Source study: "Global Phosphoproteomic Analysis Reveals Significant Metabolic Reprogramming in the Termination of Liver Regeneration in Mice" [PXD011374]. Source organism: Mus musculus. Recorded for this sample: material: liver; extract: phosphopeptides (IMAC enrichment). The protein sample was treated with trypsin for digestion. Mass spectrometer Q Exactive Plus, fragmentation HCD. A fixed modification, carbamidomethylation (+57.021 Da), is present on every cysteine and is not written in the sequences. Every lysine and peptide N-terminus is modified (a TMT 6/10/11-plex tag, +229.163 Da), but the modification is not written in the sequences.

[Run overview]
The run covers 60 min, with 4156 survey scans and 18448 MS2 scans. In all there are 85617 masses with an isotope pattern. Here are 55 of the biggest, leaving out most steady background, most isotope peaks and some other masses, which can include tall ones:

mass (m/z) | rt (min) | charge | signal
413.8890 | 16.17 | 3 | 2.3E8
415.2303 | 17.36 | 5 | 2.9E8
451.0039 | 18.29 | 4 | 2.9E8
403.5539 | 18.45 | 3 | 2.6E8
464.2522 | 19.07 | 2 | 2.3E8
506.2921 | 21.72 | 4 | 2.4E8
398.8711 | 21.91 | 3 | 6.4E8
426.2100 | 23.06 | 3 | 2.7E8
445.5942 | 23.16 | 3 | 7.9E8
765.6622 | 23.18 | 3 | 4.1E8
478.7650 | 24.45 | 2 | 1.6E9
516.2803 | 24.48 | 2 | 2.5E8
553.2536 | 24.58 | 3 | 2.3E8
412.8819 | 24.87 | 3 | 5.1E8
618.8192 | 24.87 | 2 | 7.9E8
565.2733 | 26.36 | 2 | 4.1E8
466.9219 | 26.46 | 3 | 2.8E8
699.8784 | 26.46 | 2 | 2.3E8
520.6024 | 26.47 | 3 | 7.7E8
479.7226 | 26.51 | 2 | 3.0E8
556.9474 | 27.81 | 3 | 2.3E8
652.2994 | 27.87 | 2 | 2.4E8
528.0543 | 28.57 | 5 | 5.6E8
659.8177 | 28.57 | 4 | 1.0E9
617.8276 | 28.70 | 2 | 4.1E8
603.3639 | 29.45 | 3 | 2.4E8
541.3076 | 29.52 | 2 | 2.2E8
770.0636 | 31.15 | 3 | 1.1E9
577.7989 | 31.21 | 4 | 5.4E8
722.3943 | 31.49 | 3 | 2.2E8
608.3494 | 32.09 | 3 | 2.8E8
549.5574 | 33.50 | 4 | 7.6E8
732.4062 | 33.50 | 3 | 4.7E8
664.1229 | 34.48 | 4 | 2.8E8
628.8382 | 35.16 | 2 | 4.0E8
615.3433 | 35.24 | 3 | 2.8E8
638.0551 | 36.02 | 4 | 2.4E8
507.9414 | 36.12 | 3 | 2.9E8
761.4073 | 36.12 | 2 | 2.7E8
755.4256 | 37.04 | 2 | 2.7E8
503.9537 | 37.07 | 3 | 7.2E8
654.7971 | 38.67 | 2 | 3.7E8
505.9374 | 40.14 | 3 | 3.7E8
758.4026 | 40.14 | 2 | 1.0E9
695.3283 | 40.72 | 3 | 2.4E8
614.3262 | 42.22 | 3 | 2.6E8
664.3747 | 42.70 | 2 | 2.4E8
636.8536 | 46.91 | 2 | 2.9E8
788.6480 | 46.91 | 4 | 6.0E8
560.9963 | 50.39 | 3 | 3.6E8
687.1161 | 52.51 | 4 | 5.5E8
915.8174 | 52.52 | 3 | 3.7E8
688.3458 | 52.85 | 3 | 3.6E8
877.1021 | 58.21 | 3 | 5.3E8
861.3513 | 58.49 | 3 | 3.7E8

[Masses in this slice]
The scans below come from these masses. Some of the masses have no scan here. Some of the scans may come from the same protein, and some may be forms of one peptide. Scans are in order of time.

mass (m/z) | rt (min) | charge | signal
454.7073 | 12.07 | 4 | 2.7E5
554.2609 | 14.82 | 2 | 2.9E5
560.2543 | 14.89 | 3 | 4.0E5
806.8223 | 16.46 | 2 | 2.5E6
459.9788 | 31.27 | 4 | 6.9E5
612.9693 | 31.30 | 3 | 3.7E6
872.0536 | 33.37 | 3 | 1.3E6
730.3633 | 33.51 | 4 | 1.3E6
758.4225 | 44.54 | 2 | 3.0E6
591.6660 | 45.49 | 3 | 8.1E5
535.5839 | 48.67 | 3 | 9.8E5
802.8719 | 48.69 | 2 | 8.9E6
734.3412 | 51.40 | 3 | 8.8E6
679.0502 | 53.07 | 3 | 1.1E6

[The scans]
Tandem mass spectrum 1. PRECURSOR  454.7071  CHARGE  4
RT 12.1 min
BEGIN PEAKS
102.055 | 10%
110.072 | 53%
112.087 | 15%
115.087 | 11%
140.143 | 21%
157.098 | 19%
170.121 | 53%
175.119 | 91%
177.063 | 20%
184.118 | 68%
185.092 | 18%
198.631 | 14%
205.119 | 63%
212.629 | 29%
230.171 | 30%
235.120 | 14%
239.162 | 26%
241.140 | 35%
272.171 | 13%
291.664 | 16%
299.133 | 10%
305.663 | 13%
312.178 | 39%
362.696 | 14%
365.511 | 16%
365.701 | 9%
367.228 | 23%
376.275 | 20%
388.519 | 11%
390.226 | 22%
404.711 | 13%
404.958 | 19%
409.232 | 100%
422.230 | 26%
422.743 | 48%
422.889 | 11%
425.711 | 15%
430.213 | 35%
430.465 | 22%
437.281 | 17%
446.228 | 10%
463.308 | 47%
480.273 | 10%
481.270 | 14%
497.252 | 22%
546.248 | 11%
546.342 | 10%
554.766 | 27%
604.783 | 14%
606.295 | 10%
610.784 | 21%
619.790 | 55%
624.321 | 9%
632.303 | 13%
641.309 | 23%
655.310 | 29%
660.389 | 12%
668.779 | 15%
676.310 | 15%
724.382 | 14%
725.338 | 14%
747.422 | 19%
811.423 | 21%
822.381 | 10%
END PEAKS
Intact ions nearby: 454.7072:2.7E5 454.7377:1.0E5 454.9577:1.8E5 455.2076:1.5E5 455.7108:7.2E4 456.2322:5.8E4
Candidates:
- HGGEDGRS(+79.97)SSGAPHR (prob. 0.50)
- HGGEDGRSS(+79.97)SGAPHR (prob. 0.45)
Localization is not certain.
Ion assignments (top candidate):
175.119	y1 +R
312.178	y2 +H
409.232	y3 +P
205.119	y3++
480.273	y4 +A
624.321	y6 +SG
546.248	y10++
367.228	b1 +H
184.118	b1++
212.629	b2++ +G
481.270	b3 +G
241.140	b3++
305.663	b4++ +E
725.338	b5 +D
668.779	b11++
497.252	y10-H3PO4++
554.766	y11-H3PO4++
676.310	y14-H3PO4++
619.790	b11-H3PO4++
655.310	b12-H3PO4++
430.213	parent-H3PO4++++
235.120	int PH
102.055	immonium E
110.072	immonium H
112.087	immonium R-NH3
230.171	tag ion
430.465	parent-H3PO4++++ iso1

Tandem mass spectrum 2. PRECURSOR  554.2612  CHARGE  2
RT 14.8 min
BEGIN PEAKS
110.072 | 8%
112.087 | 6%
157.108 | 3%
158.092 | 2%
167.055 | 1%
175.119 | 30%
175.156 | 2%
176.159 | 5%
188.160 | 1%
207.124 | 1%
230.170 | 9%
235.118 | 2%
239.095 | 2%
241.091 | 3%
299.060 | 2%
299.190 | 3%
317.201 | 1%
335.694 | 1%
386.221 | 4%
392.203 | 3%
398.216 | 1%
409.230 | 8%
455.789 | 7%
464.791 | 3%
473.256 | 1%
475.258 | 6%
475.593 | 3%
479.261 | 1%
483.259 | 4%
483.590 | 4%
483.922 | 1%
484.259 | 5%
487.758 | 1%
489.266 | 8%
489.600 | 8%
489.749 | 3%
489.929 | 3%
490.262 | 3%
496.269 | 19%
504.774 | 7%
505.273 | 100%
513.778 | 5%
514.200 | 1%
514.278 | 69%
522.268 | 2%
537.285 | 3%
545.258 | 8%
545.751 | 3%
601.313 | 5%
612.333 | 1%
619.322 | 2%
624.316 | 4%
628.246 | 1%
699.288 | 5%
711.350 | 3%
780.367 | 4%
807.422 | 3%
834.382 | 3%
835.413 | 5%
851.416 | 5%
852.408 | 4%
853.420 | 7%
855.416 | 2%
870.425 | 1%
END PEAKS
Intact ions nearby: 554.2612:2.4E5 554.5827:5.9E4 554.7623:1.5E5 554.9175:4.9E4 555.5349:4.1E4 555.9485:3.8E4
Candidates:
- S(+79.97)SSGAPHR (prob. 0.70)
- SS(+79.97)SGAPHR (prob. 0.30)
Localization is not certain.
Ion assignments (top candidate):
175.119	y1 +R
409.230	y3 +PH
537.285	y5 +GA
624.316	y6 +S
711.350	y7 +S
628.246	b4
699.288	b5 +A
157.108	y1-H2O
158.092	y1-NH3
392.203	y3-NH3
386.221	b2-H3PO4
473.256	b3-H3PO4
601.313	b5-H3PO4
835.413	b7-H3PO4
505.273	parent-H3PO4++
545.258	parent-H2O++
545.751	parent-NH3++
207.124	int PH-CO
235.118	int PH
110.072	immonium H
112.087	immonium R-NH3
230.170	tag ion

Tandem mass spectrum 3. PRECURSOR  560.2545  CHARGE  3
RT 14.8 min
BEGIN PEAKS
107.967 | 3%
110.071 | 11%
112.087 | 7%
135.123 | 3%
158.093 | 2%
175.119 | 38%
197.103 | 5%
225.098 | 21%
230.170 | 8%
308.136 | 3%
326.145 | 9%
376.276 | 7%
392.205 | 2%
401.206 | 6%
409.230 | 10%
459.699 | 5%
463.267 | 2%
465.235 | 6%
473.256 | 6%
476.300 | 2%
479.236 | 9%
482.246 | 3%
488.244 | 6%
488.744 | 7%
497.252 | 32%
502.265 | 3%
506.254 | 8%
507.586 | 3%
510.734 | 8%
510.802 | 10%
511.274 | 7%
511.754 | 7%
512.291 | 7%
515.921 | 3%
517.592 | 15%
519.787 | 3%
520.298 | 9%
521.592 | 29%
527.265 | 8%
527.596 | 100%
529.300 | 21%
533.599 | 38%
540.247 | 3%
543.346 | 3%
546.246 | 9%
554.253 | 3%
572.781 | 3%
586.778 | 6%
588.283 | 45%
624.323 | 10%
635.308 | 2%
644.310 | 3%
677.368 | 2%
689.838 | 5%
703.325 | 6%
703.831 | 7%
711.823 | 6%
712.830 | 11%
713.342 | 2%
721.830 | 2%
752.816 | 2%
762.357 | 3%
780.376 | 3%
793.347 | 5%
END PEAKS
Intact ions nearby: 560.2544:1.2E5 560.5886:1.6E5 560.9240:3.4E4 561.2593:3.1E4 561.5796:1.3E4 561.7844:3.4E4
Candidates:
- GGEDGRSS(+79.97)SGAPHR (prob. 0.60)
- GGEDGRS(+79.97)SSGAPHR (prob. 0.40)
Localization is not certain.
Ion assignments (top candidate):
175.119	y1 +R
409.230	y3 +PH
624.323	y6 +SGA
546.246	y10++
473.256	b3 +GGE
588.283	b4 +D
401.206	b6++ +GR
752.816	b13++
158.093	y1-NH3
392.205	y3-NH3
780.376	y8-H3PO4
497.252	y10-H3PO4++
479.236	b8-H3PO4++
586.778	b11-H3PO4++
635.308	b12-H3PO4++
703.831	b13-H3PO4++
527.596	parent-H3PO4+++
554.253	parent-H2O+++
110.071	immonium H
112.087	immonium R-NH3
230.170	tag ion

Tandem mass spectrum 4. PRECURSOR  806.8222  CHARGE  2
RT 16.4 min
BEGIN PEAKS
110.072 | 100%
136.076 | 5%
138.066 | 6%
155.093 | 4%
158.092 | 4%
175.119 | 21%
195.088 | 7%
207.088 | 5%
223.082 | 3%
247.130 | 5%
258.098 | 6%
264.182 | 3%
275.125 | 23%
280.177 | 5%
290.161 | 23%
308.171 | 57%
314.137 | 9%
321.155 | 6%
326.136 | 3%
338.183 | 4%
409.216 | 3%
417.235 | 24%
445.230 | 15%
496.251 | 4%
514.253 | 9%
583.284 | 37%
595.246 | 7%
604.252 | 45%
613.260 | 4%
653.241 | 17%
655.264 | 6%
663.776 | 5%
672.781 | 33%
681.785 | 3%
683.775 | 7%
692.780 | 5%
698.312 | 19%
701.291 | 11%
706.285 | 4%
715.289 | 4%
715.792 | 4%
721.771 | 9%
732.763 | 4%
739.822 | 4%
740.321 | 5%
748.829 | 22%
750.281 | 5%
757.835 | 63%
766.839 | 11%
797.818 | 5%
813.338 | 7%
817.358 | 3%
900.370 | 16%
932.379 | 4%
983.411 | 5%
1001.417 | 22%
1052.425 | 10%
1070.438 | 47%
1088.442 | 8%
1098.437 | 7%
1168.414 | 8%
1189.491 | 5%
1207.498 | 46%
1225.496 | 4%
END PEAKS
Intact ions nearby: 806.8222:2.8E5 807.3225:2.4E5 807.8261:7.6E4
Candidates: unidentified

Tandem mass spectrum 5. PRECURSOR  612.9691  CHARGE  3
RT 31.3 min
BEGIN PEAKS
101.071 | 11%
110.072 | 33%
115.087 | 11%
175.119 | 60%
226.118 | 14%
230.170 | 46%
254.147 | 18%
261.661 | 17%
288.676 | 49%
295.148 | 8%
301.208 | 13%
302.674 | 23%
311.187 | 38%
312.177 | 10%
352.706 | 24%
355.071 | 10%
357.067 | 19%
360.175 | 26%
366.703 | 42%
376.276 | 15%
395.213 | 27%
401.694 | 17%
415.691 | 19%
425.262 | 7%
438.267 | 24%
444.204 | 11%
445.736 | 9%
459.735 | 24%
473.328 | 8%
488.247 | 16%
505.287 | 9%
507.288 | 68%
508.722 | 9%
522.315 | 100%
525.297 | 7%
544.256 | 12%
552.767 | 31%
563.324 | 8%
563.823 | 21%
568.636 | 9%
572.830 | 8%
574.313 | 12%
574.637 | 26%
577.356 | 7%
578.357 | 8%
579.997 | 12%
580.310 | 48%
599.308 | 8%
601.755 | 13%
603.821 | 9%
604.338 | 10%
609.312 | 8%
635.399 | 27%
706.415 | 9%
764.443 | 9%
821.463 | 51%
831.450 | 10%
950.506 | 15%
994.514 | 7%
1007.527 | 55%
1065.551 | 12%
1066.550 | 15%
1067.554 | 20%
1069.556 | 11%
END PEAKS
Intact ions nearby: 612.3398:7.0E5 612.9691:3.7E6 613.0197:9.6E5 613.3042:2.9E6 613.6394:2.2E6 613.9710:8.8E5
Candidates:
- AHS(+79.97)PQGEGEIPLHR (prob. 0.99)
Ion assignments:
175.119	y1 +R
312.177	y2 +H
425.262	y3 +L
522.315	y4 +P
261.661	y4++
635.399	y5 +I
764.443	y6 +E
821.463	y7 +G
950.506	y8 +E
1007.527	y9 +G
301.208	b1 +A
438.267	b2 +H
415.691	b5++ +S(+79.97)PQ
444.204	b6++ +G
508.722	b7++ +E
601.755	b9++ +GE
505.287	y4-NH3
507.288	b3-H3PO4
254.147	b3-H3PO4++
604.338	b4-H3PO4
302.674	b4-H3PO4++
366.703	b5-H3PO4++
395.213	b6-H3PO4++
459.735	b7-H3PO4++
488.247	b8-H3PO4++
552.767	b9-H3PO4++
609.312	b10-H3PO4++
580.310	parent-H3PO4+++
226.118	int PQ
101.071	immonium Q
110.072	immonium H
230.170	tag ion

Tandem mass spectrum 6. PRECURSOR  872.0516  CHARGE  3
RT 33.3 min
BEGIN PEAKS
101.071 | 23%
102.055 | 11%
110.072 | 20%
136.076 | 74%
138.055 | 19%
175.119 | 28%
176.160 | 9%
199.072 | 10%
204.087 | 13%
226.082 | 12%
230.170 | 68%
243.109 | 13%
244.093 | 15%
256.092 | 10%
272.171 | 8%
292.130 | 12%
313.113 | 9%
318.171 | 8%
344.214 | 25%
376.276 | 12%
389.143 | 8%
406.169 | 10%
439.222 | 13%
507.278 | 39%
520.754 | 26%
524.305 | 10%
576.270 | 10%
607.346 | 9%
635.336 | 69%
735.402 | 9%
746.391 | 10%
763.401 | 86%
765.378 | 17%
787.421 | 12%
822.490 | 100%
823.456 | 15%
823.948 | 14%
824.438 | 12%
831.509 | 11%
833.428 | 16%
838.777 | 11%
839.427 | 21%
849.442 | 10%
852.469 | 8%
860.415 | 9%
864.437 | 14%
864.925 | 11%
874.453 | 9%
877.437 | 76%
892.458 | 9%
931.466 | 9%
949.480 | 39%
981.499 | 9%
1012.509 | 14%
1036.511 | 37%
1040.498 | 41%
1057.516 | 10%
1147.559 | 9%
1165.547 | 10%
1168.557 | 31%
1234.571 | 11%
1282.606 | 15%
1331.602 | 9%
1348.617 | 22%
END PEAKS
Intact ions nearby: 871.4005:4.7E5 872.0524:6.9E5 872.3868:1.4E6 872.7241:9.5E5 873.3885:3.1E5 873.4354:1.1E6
Candidates:
- NYQQNYQNS(+79.97)ESGEKNEGS (prob. 0.98)
Ion assignments:
892.458	y6
949.480	y7 +G
1036.511	y8 +S
1165.547	y9 +E
344.214	b1 +N
507.278	b2 +Y
635.336	b3 +Q
763.401	b4 +Q
877.437	b5 +N
1040.498	b6 +Y
1168.557	b7 +Q
1282.606	b8 +N
746.391	y5-NH3
874.453	y6-H2O
931.466	y7-H2O
1234.571	y10-H3PO4
1348.617	y11-H3PO4
860.415	b5-NH3
607.346	a3
735.402	a4
849.442	a5
1012.509	a6
226.082	int NE-H2O
243.109	int QN
244.093	int NE
292.130	int YQ
101.071	immonium Q
102.055	immonium E
136.076	immonium Y
230.170	tag ion

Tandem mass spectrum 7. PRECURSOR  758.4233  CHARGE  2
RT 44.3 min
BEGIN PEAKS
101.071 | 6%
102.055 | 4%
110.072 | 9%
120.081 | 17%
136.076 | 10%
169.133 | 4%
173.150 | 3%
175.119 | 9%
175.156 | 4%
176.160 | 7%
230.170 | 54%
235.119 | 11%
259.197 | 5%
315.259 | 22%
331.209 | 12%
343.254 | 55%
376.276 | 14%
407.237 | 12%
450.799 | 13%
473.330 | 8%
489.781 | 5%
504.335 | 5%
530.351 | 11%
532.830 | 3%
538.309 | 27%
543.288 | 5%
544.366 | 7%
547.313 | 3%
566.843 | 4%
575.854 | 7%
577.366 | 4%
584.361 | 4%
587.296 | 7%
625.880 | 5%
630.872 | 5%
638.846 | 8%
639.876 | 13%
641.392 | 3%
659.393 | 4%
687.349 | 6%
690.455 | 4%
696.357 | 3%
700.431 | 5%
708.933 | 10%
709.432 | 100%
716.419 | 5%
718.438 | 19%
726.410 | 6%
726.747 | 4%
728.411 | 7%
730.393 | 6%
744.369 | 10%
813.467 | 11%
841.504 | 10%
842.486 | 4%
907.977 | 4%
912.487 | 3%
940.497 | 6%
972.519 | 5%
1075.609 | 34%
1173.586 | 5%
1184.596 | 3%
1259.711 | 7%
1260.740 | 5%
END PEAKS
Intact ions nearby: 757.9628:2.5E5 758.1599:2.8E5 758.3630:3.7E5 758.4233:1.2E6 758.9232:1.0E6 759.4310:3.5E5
Candidates:
- IPHLS(+79.97)EGPK (prob. 0.99)
Ion assignments:
376.276	y1 +K
473.330	y2 +P
530.351	y3 +G
659.393	y4 +E
1173.586	y8
587.296	y8++
343.254	b1 +I
577.366	b3 +PH
690.455	b4 +L
728.411	y5-H3PO4
841.504	y6-H3PO4
489.781	y7-H3PO4++
1075.609	y8-H3PO4
538.309	y8-H3PO4++
315.259	a1
709.432	parent-H3PO4++
235.119	int PH
102.055	immonium E
110.072	immonium H
230.170	tag ion

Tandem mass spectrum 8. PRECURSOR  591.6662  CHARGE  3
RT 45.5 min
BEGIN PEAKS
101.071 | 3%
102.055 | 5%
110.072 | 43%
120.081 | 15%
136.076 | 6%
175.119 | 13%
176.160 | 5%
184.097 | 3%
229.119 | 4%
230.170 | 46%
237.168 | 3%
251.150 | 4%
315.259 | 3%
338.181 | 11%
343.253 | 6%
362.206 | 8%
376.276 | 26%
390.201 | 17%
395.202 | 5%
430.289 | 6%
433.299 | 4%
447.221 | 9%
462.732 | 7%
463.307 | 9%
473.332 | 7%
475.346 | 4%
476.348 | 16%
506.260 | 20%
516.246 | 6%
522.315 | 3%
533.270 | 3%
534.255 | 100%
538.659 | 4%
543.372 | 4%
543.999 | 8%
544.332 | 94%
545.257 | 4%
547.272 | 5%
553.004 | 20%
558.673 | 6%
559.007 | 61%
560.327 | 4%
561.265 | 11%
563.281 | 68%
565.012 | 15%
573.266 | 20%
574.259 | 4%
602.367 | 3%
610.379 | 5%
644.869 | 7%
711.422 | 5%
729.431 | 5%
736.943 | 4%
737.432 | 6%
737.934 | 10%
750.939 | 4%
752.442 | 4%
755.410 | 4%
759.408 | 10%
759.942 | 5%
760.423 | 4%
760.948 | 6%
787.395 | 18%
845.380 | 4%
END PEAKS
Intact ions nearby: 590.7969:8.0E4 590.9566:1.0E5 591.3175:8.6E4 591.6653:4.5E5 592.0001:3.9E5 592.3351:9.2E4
Candidates:
- IFGQANTS(+79.97)LKR (prob. 0.30)
- IFGQANT(+79.97)SLKR (prob. 0.10)
- another sequence or form (prob. 0.60)
Localization is not certain.
Ion assignments (top candidate):
175.119	y1 +R
343.253	b1 +I
750.939	b10-H3PO4++
315.259	a1
559.007	parent-H3PO4+++
101.071	immonium Q
120.081	immonium F
230.170	tag ion

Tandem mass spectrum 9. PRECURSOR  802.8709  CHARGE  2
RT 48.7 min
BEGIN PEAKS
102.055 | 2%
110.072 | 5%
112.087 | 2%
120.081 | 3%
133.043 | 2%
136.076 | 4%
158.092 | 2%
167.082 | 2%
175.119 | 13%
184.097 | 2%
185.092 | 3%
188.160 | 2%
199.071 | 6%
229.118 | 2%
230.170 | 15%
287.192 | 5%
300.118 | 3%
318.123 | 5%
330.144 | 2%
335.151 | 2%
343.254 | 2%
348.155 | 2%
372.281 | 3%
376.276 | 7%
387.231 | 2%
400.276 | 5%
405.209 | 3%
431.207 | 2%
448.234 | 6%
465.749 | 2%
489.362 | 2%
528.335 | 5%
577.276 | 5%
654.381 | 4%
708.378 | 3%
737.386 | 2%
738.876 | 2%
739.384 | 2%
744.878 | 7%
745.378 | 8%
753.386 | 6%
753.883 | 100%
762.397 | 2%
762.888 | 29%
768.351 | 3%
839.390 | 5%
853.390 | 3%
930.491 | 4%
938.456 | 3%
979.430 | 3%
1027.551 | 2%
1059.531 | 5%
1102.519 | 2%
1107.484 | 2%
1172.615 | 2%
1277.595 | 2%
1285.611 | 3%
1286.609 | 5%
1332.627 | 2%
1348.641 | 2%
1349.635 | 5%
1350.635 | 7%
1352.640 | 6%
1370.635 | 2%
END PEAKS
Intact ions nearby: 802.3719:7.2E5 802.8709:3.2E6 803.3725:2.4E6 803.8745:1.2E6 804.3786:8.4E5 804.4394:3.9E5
Candidates:
- GLQGS(+79.97)FEELCR (prob. 0.99)
Ion assignments:
175.119	y1 +R
335.151	y2 +C
448.234	y3 +L
577.276	y4 +E
853.390	y6 +FE
287.192	b1 +G
400.276	b2 +L
528.335	b3 +Q
158.092	y1-NH3
318.123	y2-NH3
431.207	y3-NH3
979.430	y8-H3PO4
1107.484	y9-H3PO4
654.381	b5-H3PO4
930.491	b7-H3PO4
1059.531	b8-H3PO4
1172.615	b9-H3PO4
372.281	a2
753.883	parent-H3PO4++
102.055	immonium E
112.087	immonium R-NH3
120.081	immonium F
133.043	immonium C(cam)
230.170	tag ion

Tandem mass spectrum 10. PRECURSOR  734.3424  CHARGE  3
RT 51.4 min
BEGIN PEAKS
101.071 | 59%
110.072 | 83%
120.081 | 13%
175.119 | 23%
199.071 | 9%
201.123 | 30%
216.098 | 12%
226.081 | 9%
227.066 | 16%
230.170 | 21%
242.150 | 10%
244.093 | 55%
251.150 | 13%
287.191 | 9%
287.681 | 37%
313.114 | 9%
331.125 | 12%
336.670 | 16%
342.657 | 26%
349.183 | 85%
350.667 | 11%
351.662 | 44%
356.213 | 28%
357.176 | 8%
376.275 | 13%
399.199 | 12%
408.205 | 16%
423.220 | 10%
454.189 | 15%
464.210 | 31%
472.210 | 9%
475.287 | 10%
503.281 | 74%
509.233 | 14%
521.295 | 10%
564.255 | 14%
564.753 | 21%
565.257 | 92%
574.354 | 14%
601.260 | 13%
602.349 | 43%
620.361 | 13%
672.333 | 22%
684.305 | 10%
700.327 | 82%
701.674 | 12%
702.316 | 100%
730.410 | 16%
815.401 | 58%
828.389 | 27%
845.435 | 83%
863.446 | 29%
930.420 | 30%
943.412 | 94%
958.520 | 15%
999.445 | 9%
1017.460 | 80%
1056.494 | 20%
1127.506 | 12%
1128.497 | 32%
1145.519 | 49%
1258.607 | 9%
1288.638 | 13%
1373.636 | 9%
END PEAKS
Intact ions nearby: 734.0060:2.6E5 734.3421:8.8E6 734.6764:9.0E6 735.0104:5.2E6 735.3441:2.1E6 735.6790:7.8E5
Candidates:
- GS(+79.97)FVQDIQSDIHTDSSR (prob. 0.99)
Ion assignments:
175.119	y1 +R
349.183	y3 +SS
464.210	y4 +D
565.257	y5 +T
702.316	y6 +H
351.662	y6++
815.401	y7 +I
408.205	y7++
930.420	y8 +D
1017.460	y9 +S
509.233	y9++
1145.519	y10 +Q
1258.607	y11 +I
1373.636	y12 +D
287.191	b1 +G
454.189	b2 +S(+79.97)
601.260	b3 +F
700.327	b4 +V
828.389	b5 +Q
943.412	b6 +D
1056.494	b7 +I
684.305	y6-H2O
342.657	y6-H2O++
399.199	y7-H2O++
999.445	y9-H2O
1127.506	y10-H2O
1128.497	y10-NH3
564.255	y10-H2O++
564.753	y10-NH3++
356.213	b2-H3PO4
503.281	b3-H3PO4
602.349	b4-H3PO4
730.410	b5-H3PO4
845.435	b6-H3PO4
958.520	b7-H3PO4
1288.638	b10-H3PO4
672.333	a4
701.674	parent-H3PO4+++
216.098	int QS
242.150	int IQ
244.093	int QD
251.150	int IH
313.114	int QSD-H2O
331.125	int QSD
357.176	int QDI
101.071	immonium Q
110.072	immonium H
120.081	immonium F
230.170	tag ion

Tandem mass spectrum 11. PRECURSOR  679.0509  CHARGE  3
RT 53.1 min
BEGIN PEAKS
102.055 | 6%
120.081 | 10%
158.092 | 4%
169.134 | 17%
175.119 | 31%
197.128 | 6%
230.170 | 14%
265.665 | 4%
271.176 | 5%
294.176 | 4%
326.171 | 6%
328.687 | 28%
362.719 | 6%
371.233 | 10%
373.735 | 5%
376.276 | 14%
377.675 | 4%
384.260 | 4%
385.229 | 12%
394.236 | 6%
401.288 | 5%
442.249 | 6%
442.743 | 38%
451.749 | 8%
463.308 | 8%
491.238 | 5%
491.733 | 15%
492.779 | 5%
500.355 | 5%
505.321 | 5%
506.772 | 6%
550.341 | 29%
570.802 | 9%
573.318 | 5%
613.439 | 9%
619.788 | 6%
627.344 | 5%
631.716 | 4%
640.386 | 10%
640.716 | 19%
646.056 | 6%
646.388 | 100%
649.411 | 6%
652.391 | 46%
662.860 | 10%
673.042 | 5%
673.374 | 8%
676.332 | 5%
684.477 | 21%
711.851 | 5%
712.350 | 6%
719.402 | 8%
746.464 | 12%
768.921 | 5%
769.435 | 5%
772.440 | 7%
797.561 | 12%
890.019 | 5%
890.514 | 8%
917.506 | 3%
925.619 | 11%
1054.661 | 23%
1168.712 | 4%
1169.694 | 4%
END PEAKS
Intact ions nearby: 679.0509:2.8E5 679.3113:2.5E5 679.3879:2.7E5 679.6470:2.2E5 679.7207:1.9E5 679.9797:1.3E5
Candidates:
- GSRGS(+79.97)LNEQIALVLIR (prob. 0.90)
Ion assignments:
175.119	y1 +R
401.288	y3 +LI
500.355	y4 +V
613.439	y5 +L
684.477	y6 +A
797.561	y7 +I
925.619	y8 +Q
463.308	y8++
1054.661	y9 +E
1168.712	y10 +N
265.665	b3++ +GSR
294.176	b4++ +G
377.675	b5++ +S(+79.97)
491.238	b7++ +LN
619.788	b9++ +EQ
676.332	b10++ +I
711.851	b11++ +A
158.092	y1-NH3
271.176	y2-NH3
384.260	y3-NH3
328.687	b5-H3PO4++
385.229	b6-H3PO4++
442.249	b7-H3PO4++
506.772	b8-H3PO4++
570.802	b9-H3PO4++
627.344	b10-H3PO4++
662.860	b11-H3PO4++
719.402	b12-H3PO4++
646.388	parent-H3PO4+++
673.042	parent-H2O+++
673.374	parent-NH3+++
102.055	immonium E
230.170	tag ion
712.350	b11++ iso1

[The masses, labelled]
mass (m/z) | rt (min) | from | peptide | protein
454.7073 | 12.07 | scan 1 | HGGEDGRS(+79.97)SSGAPHR (site uncertain) | Acbd5
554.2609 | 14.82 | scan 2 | S(+79.97)SSGAPHR (site uncertain) | Acbd5
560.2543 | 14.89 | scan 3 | GGEDGRSS(+79.97)SGAPHR (site uncertain) | Acbd5
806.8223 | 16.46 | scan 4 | unlabelled | -
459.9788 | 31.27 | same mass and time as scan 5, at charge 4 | AHS(+79.97)PQGEGEIPLHR | Shank3 (or a close relative)
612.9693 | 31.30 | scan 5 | AHS(+79.97)PQGEGEIPLHR | Shank3 (or a close relative)
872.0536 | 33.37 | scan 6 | NYQQNYQNS(+79.97)ESGEKNEGS | Ybx1
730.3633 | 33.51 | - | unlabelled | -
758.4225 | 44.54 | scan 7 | IPHLS(+79.97)EGPK | Acbd5
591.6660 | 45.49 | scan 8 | IFGQANTS(+79.97)LKR (only a guess) | Acsl1, if the peptide is right
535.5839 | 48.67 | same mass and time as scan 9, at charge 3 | GLQGS(+79.97)FEELCR | Acsl1
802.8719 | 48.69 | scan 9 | GLQGS(+79.97)FEELCR | Acsl1
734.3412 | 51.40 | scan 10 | GS(+79.97)FVQDIQSDIHTDSSR | Acbd5
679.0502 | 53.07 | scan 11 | GSRGS(+79.97)LNEQIALVLIR | Acbd5

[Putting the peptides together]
- Scans 1, 2, 3, 7, 10 and 11: 6 peptides of Acyl-CoA-binding domain-containing protein 5 (Acbd5, Q5XG73). These scans cover residues 232-248, 356-370, 391-399 and 417-432 of its 508 residues.